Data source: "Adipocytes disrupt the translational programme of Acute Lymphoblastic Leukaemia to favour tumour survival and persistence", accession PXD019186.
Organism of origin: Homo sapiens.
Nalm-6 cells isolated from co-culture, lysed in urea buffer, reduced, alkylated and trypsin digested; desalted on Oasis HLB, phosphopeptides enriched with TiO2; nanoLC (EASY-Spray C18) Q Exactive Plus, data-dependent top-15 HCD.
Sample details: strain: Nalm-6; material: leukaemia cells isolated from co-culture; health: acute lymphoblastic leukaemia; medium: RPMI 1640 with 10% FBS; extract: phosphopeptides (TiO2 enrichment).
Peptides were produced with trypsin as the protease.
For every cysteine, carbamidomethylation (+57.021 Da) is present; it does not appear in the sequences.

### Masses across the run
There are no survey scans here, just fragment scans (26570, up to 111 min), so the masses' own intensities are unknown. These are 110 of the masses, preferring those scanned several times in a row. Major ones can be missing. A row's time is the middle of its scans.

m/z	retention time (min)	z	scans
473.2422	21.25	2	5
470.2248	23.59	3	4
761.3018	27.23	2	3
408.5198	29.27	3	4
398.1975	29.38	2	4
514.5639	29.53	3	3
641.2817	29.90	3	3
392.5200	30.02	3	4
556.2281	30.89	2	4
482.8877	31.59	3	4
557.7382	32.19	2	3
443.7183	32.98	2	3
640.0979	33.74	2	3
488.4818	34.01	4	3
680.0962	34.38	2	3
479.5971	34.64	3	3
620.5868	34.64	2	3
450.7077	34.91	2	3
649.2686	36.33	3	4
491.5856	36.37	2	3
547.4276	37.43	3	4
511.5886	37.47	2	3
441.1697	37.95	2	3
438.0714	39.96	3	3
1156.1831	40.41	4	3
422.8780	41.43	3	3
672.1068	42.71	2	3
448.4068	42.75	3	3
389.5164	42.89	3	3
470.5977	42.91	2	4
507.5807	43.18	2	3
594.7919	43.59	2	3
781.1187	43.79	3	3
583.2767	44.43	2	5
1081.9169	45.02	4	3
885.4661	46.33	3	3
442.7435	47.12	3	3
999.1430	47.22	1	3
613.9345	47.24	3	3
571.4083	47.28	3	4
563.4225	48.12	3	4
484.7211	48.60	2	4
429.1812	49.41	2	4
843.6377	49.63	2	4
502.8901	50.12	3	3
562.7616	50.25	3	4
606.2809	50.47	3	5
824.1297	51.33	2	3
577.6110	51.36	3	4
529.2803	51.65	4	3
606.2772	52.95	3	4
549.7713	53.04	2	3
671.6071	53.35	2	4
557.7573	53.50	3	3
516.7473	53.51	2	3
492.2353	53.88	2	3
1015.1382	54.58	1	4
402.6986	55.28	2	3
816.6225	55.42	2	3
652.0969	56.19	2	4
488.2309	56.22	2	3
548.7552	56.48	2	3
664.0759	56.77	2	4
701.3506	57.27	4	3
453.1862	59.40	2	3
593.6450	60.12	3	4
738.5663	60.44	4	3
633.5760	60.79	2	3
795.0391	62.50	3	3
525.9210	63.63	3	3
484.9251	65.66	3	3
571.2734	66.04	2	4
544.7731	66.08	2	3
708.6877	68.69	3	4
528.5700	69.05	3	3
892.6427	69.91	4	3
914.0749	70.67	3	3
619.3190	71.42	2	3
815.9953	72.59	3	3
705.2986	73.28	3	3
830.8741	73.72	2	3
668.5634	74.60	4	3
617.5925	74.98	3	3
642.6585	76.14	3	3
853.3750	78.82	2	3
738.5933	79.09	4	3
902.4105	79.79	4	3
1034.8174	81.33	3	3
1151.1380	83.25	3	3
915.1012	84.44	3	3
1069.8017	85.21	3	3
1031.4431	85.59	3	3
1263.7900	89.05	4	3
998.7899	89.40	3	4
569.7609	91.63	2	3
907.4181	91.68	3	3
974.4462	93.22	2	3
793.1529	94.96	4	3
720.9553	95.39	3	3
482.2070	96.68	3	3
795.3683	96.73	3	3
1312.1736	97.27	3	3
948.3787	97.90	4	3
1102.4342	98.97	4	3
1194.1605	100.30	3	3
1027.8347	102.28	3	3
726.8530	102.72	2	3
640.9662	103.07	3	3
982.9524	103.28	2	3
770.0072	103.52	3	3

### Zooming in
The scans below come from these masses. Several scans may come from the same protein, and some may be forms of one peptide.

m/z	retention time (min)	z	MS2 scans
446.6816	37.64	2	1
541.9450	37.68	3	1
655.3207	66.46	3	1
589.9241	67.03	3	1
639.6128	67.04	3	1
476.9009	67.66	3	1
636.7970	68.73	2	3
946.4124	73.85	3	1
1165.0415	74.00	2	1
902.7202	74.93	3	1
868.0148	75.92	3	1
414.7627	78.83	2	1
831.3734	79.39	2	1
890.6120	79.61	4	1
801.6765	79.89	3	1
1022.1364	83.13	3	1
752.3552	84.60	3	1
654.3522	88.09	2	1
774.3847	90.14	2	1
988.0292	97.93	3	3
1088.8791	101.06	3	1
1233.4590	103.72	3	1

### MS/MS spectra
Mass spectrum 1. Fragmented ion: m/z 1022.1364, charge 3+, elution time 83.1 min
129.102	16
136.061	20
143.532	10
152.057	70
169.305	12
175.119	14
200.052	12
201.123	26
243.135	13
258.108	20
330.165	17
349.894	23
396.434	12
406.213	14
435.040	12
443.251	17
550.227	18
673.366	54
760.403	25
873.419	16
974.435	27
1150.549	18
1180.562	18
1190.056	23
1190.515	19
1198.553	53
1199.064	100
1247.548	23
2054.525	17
Potential peptides:
1. ISLEQPPNGSDT[Phospho]PNPEKYQESPGIQMK (60%)
2. ISLEQPPNGS[Phospho]DTPNPEKYQESPGIQMK (30%)
Same sequence; the site is what is uncertain.
Labelled peaks for the first candidate: y(3)+ 406.21; y(6)+ 673.37; y(7)+ 760.40; y(10)+ 1180.56; y(15)++ 873.42; y(22)++ 1247.55; b(2)+ 201.12; b(4)+ 443.25; y(1)-H2O+ 129.10; y(21)-NH3++ 1190.52; y(22)-H3PO4++ 1198.55; internal SLE 330.17; y(22)-H3PO4++ M+1 1199.06

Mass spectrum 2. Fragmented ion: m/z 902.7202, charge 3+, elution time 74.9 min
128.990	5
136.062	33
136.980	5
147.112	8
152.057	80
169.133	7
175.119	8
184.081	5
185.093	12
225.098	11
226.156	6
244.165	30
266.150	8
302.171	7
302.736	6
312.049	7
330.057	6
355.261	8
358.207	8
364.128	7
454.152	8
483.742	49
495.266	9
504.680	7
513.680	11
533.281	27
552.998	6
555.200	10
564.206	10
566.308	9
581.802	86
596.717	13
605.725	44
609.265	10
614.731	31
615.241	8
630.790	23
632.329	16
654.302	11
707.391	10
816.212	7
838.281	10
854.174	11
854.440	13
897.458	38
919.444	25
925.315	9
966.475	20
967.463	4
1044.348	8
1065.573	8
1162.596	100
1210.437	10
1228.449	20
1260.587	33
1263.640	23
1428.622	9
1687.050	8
Potential peptides:
1. HSS[Phospho]ETFSSTTTVTPVS[Phospho]PSFAHNPK (50%)
2. HSSET[Phospho]FSSTTTVTPVS[Phospho]PSFAHNPK (25%)
3. HSSETFS[Phospho]STTTVTPVS[Phospho]PSFAHNPK (10%)
4. HS[Phospho]SETFSSTTTVTPVS[Phospho]PSFAHNPK (5%)
Same sequence; the site is what is uncertain.
Labelled peaks for the first candidate: y(1)+ 147.11; y(2)+ 244.17; y(3)+ 358.21; y(4)+ 495.27; y(5)+ 566.31; y(8)+ 897.46; y(11)+ 1260.59; y(11)++ 630.79; b(2)+ 225.10; y(2)-H2O+ 226.16; y(9)-H3PO4+ 966.48; y(9)-H3PO4++ 483.74; y(10)-H3PO4++ 533.28; y(11)-H3PO4+ 1162.60; y(11)-H3PO4++ 581.80; y(12)-H3PO4+ 1263.64; y(12)-H3PO4++ 632.33; b(7)-H2O+ 838.28; b(8)-H2O+ 925.32; b(9)-H2O++ 513.68; b(10)-H2O++ 564.21; b(11)-H2O+ 1228.45; b(11)-H2O++ 614.73; internal PS 185.09; internal TTV 302.17; internal PVS[Phospho] 364.13; internal PSFAHN 654.30

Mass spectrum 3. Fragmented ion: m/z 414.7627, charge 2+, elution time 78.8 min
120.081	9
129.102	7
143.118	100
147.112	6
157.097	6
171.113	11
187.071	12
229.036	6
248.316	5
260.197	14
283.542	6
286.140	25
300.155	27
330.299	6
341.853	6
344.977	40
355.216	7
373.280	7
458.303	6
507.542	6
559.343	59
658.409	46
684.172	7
Potential peptides:
1. GLVGEIIK (90%)
Labelled peaks: y(1)+ 147.11; y(2)+ 260.20; y(3)+ 373.28; y(5)+ 559.34; y(6)+ 658.41; b(2)+ 171.11; y(1)-H2O+ 129.10; a(2)+ 143.12; internal VG 157.10; internal GE 187.07; internal VGE 286.14; internal GEI 300.16

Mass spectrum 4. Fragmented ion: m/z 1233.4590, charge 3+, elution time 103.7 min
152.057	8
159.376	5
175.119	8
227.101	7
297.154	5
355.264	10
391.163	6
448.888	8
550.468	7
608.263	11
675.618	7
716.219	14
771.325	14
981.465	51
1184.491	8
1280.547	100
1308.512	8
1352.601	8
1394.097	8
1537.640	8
Potential peptides:
1. [Acetyl]-MEGDGS[Phospho]DPEPPDAGEDSKS[Phospho]ENGENAPIYCICR (30%)
2. [Acetyl]-MEGDGS[Phospho]DPEPPDAGEDS[Phospho]KSENGENAPIYCICR (25%)
3. [Acetyl]-MEGDGSDPEPPDAGEDS[Phospho]KS[Phospho]ENGENAPIYCICR (5%)
Same sequence; the site is what is uncertain.
Labelled peaks for the first candidate: y(1)+ 175.12; y(4)+ 608.26; y(5)+ 771.33; y(7)+ 981.47; y(11)+ 1352.60; y(25)-H3PO4++ 1394.10; b(7)-H3PO4+ 716.22

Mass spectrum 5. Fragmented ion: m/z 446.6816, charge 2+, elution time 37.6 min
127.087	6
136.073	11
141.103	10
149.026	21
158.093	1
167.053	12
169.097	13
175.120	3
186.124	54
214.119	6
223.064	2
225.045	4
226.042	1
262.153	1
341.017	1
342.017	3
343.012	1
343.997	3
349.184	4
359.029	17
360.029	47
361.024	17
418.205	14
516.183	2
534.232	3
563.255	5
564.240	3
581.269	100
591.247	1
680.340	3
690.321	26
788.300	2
Potential peptides:
1. NVYS[Phospho]SSR (98%)
Labelled peaks: y(1)+ 175.12; y(2)+ 262.15; y(3)+ 349.18; y(4)+ 516.18; b(2)+ 214.12; y(1)-NH3+ 158.09; y(4)-H3PO4+ 418.21; y(5)-H3PO4+ 581.27; y(6)-H3PO4+ 680.34; a(2)+ 186.12

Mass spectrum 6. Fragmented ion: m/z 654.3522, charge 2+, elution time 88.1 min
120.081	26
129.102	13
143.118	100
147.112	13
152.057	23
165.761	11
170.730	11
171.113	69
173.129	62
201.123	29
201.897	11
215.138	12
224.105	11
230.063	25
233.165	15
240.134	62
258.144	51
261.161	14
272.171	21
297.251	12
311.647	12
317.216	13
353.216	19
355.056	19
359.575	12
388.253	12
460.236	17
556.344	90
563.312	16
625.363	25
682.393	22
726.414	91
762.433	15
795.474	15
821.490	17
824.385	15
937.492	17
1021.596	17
Potential peptides:
1. AVSLLTS[Phospho]PAAGIK (95%)
Labelled peaks: y(1)+ 147.11; y(3)+ 317.22; y(4)+ 388.25; y(6)+ 556.34; y(8)+ 824.39; b(2)+ 171.11; b(3)+ 258.14; y(1)-H2O+ 129.10; y(7)-H3PO4+ 625.36; y(8)-H3PO4+ 726.41; y(9)-H2O++ 460.24; b(3)-H2O+ 240.13; b(4)-H2O+ 353.22; a(2)+ 143.12; internal SL-CO 173.13; internal SL 201.12; internal LT 215.14

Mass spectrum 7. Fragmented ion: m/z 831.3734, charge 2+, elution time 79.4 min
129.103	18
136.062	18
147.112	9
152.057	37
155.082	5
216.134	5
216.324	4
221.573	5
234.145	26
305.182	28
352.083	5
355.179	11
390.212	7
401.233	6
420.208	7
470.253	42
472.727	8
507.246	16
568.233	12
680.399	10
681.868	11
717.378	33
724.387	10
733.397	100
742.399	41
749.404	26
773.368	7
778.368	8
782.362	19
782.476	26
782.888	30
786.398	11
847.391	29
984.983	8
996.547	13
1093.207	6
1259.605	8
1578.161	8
Potential peptides:
1. MLRS[Phospho]PIS[Phospho]PLSDASK (99%)
Labelled peaks: y(1)+ 147.11; y(2)+ 234.15; y(3)+ 305.18; y(4)+ 420.21; y(5)+ 507.25; y(7)+ 717.38; b(3)+ 401.23; b(4)+ 568.23; b(6)+ 778.37; y(1)-H2O+ 129.10; y(2)-H2O+ 216.13; y(8)-H3PO4+ 786.40; b(4)-H3PO4+ 470.25; b(7)-H3PO4+ 847.39; b(8)-H3PO4++ 472.73

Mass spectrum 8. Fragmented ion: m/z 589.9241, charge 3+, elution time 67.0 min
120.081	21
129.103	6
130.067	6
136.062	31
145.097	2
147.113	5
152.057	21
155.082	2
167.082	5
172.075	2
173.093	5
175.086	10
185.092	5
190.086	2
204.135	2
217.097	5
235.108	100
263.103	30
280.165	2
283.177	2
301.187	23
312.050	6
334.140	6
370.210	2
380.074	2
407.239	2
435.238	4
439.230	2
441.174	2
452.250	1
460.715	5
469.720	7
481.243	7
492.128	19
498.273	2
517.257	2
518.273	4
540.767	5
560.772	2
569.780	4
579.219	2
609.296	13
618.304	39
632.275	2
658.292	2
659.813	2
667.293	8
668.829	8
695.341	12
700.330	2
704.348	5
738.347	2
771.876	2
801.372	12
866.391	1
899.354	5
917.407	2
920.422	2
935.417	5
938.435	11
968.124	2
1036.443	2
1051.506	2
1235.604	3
Potential peptides:
1. DFATPSLHTSDQS[Phospho]PGK (98%)
Labelled peaks: y(1)+ 147.11; y(2)+ 204.14; y(3)+ 301.19; y(8)+ 899.35; y(12)++ 667.29; b(2)+ 263.10; b(3)+ 334.14; y(1)-H2O+ 129.10; y(3)-H2O+ 283.18; y(4)-H3PO4+ 370.21; y(5)-H3PO4+ 498.27; y(5)-NH3+ 579.22; y(7)-H3PO4+ 700.33; y(8)-H3PO4+ 801.37; y(8)-H2O++ 441.17; y(9)-H3PO4+ 938.44; y(9)-H3PO4++ 469.72; y(11)-H3PO4++ 569.78; y(12)-H3PO4+ 1235.60; y(12)-H3PO4++ 618.30; y(12)-H2O++ 658.29; y(13)-H3PO4++ 668.83; y(14)-H3PO4++ 704.35; a(2)+ 235.11; internal AT-CO 145.10; internal PG 155.08; internal PS-H2O 167.08; internal AT 173.09; internal PS 185.09; internal PSLH 435.24; internal SLHT 439.23; immonium F 120.08

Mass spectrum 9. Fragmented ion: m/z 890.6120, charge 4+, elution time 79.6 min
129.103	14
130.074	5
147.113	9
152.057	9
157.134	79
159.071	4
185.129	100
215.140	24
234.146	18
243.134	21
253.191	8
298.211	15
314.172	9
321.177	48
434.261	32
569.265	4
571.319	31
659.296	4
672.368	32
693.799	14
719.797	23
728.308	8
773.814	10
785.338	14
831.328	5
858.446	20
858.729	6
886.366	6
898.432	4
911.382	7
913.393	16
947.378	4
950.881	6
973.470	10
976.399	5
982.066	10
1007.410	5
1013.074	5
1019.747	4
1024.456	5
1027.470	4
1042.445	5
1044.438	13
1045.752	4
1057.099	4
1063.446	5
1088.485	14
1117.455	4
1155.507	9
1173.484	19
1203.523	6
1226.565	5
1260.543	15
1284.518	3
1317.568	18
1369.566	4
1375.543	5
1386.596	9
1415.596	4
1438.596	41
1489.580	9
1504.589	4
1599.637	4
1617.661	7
Potential peptides:
1. IALESEGRPEEQMESDNCS[Phospho]GGDDDWTHLSSK (95%)
Labelled peaks: y(1)+ 147.11; y(2)+ 234.15; y(3)+ 321.18; y(4)+ 434.26; y(5)+ 571.32; y(6)+ 672.37; y(7)+ 858.45; y(8)+ 973.47; y(9)+ 1088.49; y(10)+ 1203.52; y(11)+ 1260.54; y(12)+ 1317.57; y(12)++ 659.30; b(2)+ 185.13; b(3)+ 298.21; y(1)-H2O+ 129.10; y(13)-H3PO4+ 1386.60; y(13)-H3PO4++ 693.80; y(14)-H3PO4++ 773.81; a(2)+ 157.13; parent-NH3++++ 886.37; internal LE-CO 215.14; internal LE 243.13; internal ALE 314.17

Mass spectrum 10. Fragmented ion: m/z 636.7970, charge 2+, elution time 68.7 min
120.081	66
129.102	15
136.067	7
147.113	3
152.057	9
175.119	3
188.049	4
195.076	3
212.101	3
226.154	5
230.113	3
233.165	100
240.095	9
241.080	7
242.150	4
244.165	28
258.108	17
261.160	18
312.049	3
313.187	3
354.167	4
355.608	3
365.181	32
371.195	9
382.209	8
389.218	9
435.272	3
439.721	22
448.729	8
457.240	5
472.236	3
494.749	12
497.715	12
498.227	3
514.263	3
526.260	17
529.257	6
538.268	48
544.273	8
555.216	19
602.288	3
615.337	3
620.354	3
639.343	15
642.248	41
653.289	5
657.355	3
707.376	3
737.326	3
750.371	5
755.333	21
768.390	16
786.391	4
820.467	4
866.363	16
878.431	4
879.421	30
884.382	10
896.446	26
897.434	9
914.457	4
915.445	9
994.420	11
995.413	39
Potential peptides:
1. FIQELSGSS[Phospho]PK (90%)
2. FIQELSGS[Phospho]SPK (10%)
Same sequence; the site is what is uncertain.
Labelled peaks for the first candidate: y(1)+ 147.11; y(2)+ 244.17; y(5)+ 555.22; y(6)+ 642.25; y(7)+ 755.33; y(8)+ 884.38; b(2)+ 261.16; b(3)+ 389.22; y(1)-H2O+ 129.10; y(2)-H2O+ 226.15; y(3)-H3PO4+ 313.19; y(5)-H3PO4+ 457.24; y(6)-H3PO4+ 544.27; y(7)-H3PO4+ 657.36; y(7)-H2O+ 737.33; y(8)-H3PO4+ 786.39; y(8)-H2O+ 866.36; y(9)-H3PO4+ 914.46; y(9)-H2O+ 994.42; y(9)-NH3+ 995.41; y(9)-H2O++ 497.72; a(2)+ 233.17; internal QE-CO 230.11; internal QE-H2O 240.10; internal IQ 242.15; internal QE 258.11; internal IQE 371.20; immonium F 120.08

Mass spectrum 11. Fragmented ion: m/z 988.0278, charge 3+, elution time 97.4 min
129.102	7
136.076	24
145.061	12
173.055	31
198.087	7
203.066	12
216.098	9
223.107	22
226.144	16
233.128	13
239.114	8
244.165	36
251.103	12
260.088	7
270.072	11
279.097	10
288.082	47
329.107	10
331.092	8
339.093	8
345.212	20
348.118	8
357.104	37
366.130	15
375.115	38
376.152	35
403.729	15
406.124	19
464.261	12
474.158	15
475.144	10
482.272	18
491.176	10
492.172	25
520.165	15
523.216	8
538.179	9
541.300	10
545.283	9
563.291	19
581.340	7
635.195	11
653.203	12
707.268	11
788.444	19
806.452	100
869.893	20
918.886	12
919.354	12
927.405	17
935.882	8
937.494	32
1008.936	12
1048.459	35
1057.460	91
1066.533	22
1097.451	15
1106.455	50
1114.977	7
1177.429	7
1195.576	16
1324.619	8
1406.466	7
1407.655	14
Potential peptides:
1. DGDSYDPYDFS[Phospho]DT[Phospho]EEEMPQVHTPK (65%)
2. DGDSYDPY[Phospho]DFSDT[Phospho]EEEMPQVHTPK (20%)
3. DGDSYDPY[Phospho]DFS[Phospho]DTEEEMPQVHTPK (15%)
Same sequence; the site is what is uncertain.
Labelled peaks for the first candidate: y(2)+ 244.17; y(3)+ 345.21; y(4)+ 482.27; y(5)+ 581.34; y(7)+ 806.45; y(7)++ 403.73; y(8)+ 937.49; y(9)+ 1066.53; y(10)+ 1195.58; y(11)+ 1324.62; b(2)+ 173.06; b(3)+ 288.08; b(4)+ 375.12; b(5)+ 538.18; b(6)+ 653.20; y(1)-H2O+ 129.10; y(4)-H2O+ 464.26; y(4)-NH3++ 233.13; y(7)-H2O+ 788.44; y(12)-H3PO4+ 1407.66; y(15)-H3PO4++ 918.89; y(18)-H3PO4++ 1106.46; b(3)-H2O+ 270.07; b(4)-H2O+ 357.10; b(5)-H2O+ 520.17; b(6)-H2O+ 635.20; a(2)+ 145.06; a(3)+ 260.09; internal DS 203.07; internal SY-CO 223.11; internal HT 239.11; internal SY 251.10; internal YD 279.10; internal DSY-H2O 348.12; internal DSY 366.13; internal YDP 376.15; internal DPYD 491.18; internal PYDF 523.22; internal PQVHT 563.29; immonium Y 136.08

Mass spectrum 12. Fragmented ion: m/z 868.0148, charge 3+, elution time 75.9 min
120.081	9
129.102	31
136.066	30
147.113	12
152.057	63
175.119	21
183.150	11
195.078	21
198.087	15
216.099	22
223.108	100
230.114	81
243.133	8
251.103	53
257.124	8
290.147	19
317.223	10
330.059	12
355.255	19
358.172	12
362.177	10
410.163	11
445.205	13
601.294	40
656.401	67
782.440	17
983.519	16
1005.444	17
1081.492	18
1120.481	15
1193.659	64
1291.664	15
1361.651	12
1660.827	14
Potential peptides:
1. SYLEGS[Phospho]S[Phospho]DNQLKDSESTPVDDR (75%)
Labelled peaks: y(1)+ 175.12; y(2)+ 290.15; y(5)+ 601.29; y(9)+ 1005.44; y(10)+ 1120.48; y(12)+ 1361.65; b(2)+ 251.10; a(2)+ 223.11

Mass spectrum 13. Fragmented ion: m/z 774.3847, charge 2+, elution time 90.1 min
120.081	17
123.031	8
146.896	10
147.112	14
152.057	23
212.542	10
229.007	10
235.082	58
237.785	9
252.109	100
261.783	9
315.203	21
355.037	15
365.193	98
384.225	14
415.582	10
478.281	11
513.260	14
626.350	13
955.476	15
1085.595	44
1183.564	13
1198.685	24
Potential peptides:
1. NHLLQFALES[Phospho]PAK (99%)
Labelled peaks: y(1)+ 147.11; y(3)+ 315.20; y(10)+ 1183.56; b(2)+ 252.11; b(3)+ 365.19; b(4)+ 478.28; y(4)-H3PO4+ 384.23; y(6)-H3PO4+ 626.35; y(10)-H3PO4+ 1085.60; y(11)-H3PO4+ 1198.69; b(2)-NH3+ 235.08; immonium F 120.08

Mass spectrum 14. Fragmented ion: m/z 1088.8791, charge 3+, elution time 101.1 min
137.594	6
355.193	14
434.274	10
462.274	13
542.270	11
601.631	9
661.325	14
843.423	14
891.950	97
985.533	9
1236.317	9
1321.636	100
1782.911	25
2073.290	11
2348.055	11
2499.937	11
Potential peptides:
1. [Gln->pyro-Glu]-QKS[Phospho]PPAAVAVAVSAAAPPPAVPCAPAENAPAPAR (55%)
Labelled peaks: y(13)+ 1321.64; y(13)++ 661.33; y(17)++ 843.42; y(18)+ 1782.91; y(18)++ 891.95; b(11)++ 542.27; b(11)-H3PO4+ 985.53; internal PPPAV 462.27

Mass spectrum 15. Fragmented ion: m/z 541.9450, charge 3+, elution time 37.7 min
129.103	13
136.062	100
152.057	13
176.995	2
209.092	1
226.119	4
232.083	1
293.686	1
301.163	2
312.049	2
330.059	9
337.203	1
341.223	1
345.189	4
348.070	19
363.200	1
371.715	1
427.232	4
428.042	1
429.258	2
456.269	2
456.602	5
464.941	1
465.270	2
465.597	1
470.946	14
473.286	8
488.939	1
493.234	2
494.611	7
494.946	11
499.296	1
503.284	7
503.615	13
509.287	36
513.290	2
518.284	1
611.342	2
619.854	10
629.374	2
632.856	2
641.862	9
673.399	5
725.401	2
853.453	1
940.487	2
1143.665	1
Potential peptides:
1. DKERPVQSLKT[Phospho]SR (80%)
2. DKERPVQSLKTS[Phospho]R (10%)
3. DKERPVQS[Phospho]LKTSR (5%)
Same sequence; the site is what is uncertain.
Labelled peaks for the first candidate: b(6)+ 725.40; b(6)++ 363.20; b(7)+ 853.45; b(7)++ 427.23; b(8)+ 940.49; y(3)-H3PO4+ 345.19; y(4)-H3PO4+ 473.29; y(5)-H3PO4++ 293.69; y(6)-H3PO4+ 673.40; y(6)-H3PO4++ 337.20; y(9)-H3PO4++ 499.30; y(11)-H3PO4++ 641.86; b(2)-H2O+ 226.12; b(9)-H2O++ 518.28; b(11)-H3PO4++ 632.86; parent-H3PO4+++ 509.29

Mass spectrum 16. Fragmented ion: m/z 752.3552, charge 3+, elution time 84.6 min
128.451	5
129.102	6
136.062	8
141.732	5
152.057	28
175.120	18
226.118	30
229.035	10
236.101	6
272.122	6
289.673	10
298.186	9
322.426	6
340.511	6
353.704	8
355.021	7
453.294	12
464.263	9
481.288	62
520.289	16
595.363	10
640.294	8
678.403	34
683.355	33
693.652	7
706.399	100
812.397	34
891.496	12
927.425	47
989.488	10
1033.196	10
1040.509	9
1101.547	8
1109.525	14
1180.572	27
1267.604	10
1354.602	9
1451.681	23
Potential peptides:
1. QRPVPQPSSAS[Phospho]LDEYTLMR (85%)
2. QRPVPQPSS[Phospho]ASLDEYTLMR (10%)
Same sequence; the site is what is uncertain.
Labelled peaks for the first candidate: y(1)+ 175.12; y(4)+ 520.29; y(5)+ 683.36; y(6)+ 812.40; y(7)+ 927.43; y(8)+ 1040.51; b(4)+ 481.29; b(5)++ 289.67; b(6)+ 706.40; b(6)++ 353.70; y(9)-H3PO4+ 1109.53; y(10)-H3PO4+ 1180.57; y(11)-H3PO4+ 1267.60; y(13)-H3PO4+ 1451.68; b(4)-NH3+ 464.26; a(4)+ 453.29; a(6)+ 678.40; internal PQ 226.12; internal PSS 272.12

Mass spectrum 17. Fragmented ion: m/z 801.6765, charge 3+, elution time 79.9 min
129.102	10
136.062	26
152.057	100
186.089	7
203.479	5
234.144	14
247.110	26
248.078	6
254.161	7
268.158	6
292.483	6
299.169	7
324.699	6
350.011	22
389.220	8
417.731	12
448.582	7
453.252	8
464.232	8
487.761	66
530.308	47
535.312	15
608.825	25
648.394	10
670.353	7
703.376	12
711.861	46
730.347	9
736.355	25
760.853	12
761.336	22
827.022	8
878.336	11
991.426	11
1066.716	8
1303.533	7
Potential peptides:
1. RQLHLEGAS[Phospho]LELS[Phospho]DDDTESK (90%)
2. RQLHLEGAS[Phospho]LELSDDDT[Phospho]ESK (5%)
Same sequence; the site is what is uncertain.
Labelled peaks for the first candidate: y(2)+ 234.14; y(4)+ 464.23; b(4)+ 535.31; b(4)++ 268.16; b(5)+ 648.39; b(5)++ 324.70; b(6)++ 389.22; b(7)++ 417.73; b(8)++ 453.25; y(1)-H2O+ 129.10; y(8)-H3PO4+ 878.34; y(9)-H3PO4+ 991.43; b(9)-H3PO4++ 487.76; b(11)-H3PO4++ 608.83

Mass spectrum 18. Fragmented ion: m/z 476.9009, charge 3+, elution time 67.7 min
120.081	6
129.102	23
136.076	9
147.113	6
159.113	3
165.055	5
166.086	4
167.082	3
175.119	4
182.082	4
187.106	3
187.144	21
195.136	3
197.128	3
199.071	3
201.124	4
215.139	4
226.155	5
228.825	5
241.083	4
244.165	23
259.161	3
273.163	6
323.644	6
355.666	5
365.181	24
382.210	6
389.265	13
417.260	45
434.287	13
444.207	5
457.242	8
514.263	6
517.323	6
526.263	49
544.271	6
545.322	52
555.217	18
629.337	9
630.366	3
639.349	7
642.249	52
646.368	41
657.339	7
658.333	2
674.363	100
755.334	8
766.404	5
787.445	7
Relative to scan 10, the neutral mass is about 156.10 Da heavier. Recurring here: that scan's y(1)+, y(2)+, y(5)+, y(6)+ and y(7)+. Moved by the same mass: scan 10's b(2)+ to 417.26 (b(3)+ here), b(3)+ to 545.32 (b(4)+ here).
Potential peptides:
1. RFIQELSGSS[Phospho]PK (85%)
2. RFIQELSGS[Phospho]SPK (10%)
Same sequence; the site is what is uncertain.
Labelled peaks for the first candidate: y(1)+ 147.11; y(2)+ 244.17; y(5)+ 555.22; y(6)+ 642.25; y(7)+ 755.33; b(3)+ 417.26; b(4)+ 545.32; b(4)++ 273.16; b(5)+ 674.36; b(6)+ 787.45; y(1)-H2O+ 129.10; y(2)-H2O+ 226.16; y(5)-H3PO4+ 457.24; y(6)-H3PO4+ 544.27; b(5)-NH3+ 657.34; a(3)+ 389.27; a(4)+ 517.32; a(5)+ 646.37; internal LS 201.12; immonium F 120.08

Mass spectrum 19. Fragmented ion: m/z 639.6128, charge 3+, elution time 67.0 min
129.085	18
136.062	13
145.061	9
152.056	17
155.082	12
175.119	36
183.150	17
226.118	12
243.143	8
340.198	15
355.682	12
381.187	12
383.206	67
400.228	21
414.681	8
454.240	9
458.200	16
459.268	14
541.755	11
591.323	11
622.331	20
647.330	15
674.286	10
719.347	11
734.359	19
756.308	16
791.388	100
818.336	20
Potential peptides:
1. SGSS[Phospho]MKEEPLGSGMNAVR (40%)
2. SGS[Phospho]SMKEEPLGSGMNAVR (40%)
3. S[Phospho]GSSMKEEPLGSGMNAVR (10%)
Same sequence; the site is what is uncertain.
Labelled peaks for the first candidate: y(1)+ 175.12; y(4)+ 459.27; y(6)+ 647.33; y(7)+ 734.36; y(8)+ 791.39; b(2)+ 145.06; y(2)-NH3++ 129.09; b(8)-H3PO4+ 818.34; b(9)-H3PO4++ 458.20

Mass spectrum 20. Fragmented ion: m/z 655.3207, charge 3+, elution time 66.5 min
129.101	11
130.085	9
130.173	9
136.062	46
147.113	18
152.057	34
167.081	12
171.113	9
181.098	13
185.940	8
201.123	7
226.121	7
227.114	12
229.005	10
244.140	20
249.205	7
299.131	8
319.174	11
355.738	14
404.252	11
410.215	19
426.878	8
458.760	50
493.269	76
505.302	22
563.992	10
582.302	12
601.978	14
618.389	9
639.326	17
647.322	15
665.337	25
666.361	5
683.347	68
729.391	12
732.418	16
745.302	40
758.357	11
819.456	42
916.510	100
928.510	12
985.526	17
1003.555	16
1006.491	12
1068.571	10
Potential peptides:
1. SRPSPGTPTS[Phospho]PSNLTSGLK (80%)
2. SRPSPGTPT[Phospho]SPSNLTSGLK (10%)
Same sequence; the site is what is uncertain.
Labelled peaks for the first candidate: y(1)+ 147.11; y(4)+ 404.25; y(5)+ 505.30; y(6)+ 618.39; y(7)+ 732.42; y(8)+ 819.46; y(9)+ 916.51; y(9)++ 458.76; b(2)+ 244.14; b(6)+ 582.30; b(7)+ 683.35; y(1)-H2O+ 129.10; y(1)-NH3+ 130.09; y(10)-H3PO4+ 985.53; y(10)-H3PO4++ 493.27; b(2)-NH3+ 227.11; b(4)-H2O+ 410.22; b(7)-H2O+ 665.34; internal GL 171.11

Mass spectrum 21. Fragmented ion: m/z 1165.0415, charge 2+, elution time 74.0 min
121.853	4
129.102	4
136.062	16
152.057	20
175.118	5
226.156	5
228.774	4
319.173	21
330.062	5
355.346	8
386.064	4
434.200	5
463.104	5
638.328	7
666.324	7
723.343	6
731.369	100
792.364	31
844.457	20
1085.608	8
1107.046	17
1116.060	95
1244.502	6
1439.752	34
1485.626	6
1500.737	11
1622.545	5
Potential peptides:
1. VVNTDHGS[Phospho]PEQLQIPVTDSGR (90%)
Labelled peaks: y(1)+ 175.12; y(3)+ 319.17; y(4)+ 434.20; y(7)+ 731.37; y(8)+ 844.46; y(10)+ 1085.61; y(13)+ 1439.75; b(6)+ 666.32; b(7)+ 723.34; b(11)+ 1244.50; b(13)+ 1485.63; b(8)-H3PO4+ 792.36; b(14)-H3PO4+ 1500.74; a(6)+ 638.33; parent-H3PO4++ 1116.06

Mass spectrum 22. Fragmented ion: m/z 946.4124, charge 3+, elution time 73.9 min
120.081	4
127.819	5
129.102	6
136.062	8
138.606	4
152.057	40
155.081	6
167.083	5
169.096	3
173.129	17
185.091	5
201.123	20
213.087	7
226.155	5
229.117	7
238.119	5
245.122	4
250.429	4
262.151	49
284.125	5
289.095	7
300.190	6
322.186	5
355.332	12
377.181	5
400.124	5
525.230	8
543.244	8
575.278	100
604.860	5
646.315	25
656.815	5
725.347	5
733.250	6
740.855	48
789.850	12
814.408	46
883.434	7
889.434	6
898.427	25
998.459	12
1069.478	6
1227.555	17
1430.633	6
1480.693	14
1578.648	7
Potential peptides:
1. SIVECQPDASATPGVGTADS[Phospho]PAAPTDSR (90%)
Labelled peaks: y(2)+ 262.15; y(3)+ 377.18; y(5)+ 575.28; y(6)+ 646.32; y(8)+ 814.41; y(16)+ 1578.65; y(16)++ 789.85; b(2)+ 201.12; b(3)+ 300.19; y(2)-NH3+ 245.12; y(9)-H3PO4+ 883.43; y(10)-H3PO4+ 998.46; y(13)-H3PO4+ 1227.56; y(16)-H3PO4+ 1480.69; y(16)-H3PO4++ 740.86; b(10)-H2O+ 1069.48; a(2)+ 173.13; internal PG 155.08; internal PA 169.10; internal PD-CO 185.09; internal PD 213.09; internal VE 229.12; internal PDA 284.13; internal CQ 289.10; internal PDASAT 543.24

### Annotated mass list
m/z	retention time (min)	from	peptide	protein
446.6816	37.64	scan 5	NVYS[Phospho]SSR	SRSF10
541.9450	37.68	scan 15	DKERPVQSLKT[Phospho]SR (site uncertain)	PPHLN1
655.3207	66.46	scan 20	SRPSPGTPTS[Phospho]PSNLTSGLK (site uncertain)	RPRD2
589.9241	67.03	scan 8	DFATPSLHTSDQS[Phospho]PGK	RNF213
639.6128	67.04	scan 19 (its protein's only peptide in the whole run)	SGSS[Phospho]MKEEPLGSGMNAVR (site uncertain)	EBF1 (rests on one peptide)
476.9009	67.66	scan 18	RFIQELSGSS[Phospho]PK (site uncertain)	TFAP4
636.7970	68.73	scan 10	FIQELSGSS[Phospho]PK (site uncertain)	TFAP4
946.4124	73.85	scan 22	SIVECQPDASATPGVGTADS[Phospho]PAAPTDSR	TICRR
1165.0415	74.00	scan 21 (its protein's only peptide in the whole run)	VVNTDHGS[Phospho]PEQLQIPVTDSGR	SDE2 (rests on one peptide)
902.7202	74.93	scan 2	HSS[Phospho]ETFSSTTTVTPVS[Phospho]PSFAHNPK (site uncertain)	IRS2
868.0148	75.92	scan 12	SYLEGS[Phospho]S[Phospho]DNQLKDSESTPVDDR (uncertain)	DDX20, if the peptide is right
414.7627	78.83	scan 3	GLVGEIIK	NME2 (or a close relative)
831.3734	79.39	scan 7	MLRS[Phospho]PIS[Phospho]PLSDASK	AFF3
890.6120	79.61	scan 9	IALESEGRPEEQMESDNCS[Phospho]GGDDDWTHLSSK	SQSTM1
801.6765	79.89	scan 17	RQLHLEGAS[Phospho]LELS[Phospho]DDDTESK (site uncertain)	MYH10
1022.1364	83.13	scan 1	ISLEQPPNGSDT[Phospho]PNPEKYQESPGIQMK (site uncertain)	DDX20
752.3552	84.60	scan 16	QRPVPQPSSAS[Phospho]LDEYTLMR (site uncertain)	IRS2
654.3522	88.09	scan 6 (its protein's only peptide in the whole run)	AVSLLTS[Phospho]PAAGIK	MDM1 (rests on one peptide)
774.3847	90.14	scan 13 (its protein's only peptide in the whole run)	NHLLQFALES[Phospho]PAK	RAD18 (rests on one peptide)
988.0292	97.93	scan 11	DGDSYDPYDFS[Phospho]DT[Phospho]EEEMPQVHTPK (site uncertain)	MCM3
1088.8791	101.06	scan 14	[Gln->pyro-Glu]-QKS[Phospho]PPAAVAVAVSAAAPPPAVPCAPAENAPAPAR (uncertain)	AFF3, if the peptide is right
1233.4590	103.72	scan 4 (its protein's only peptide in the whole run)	[Acetyl]-MEGDGS[Phospho]DPEPPDAGEDSKS[Phospho]ENGENAPIYCICR (only a guess)	CXXC1, if the peptide is right (rests on one peptide)

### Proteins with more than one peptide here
- Scans 2 and 16: 2 peptides of Insulin receptor substrate 2 (IRS2, Q9Y4H2). These scans cover residues 584-602 and 1147-1170 of its 1338 residues.
- Scans 10 and 18: 2 peptides of Transcription factor AP-4 (TFAP4, Q01664). These scans cover residues 115-126 of its 338 residues.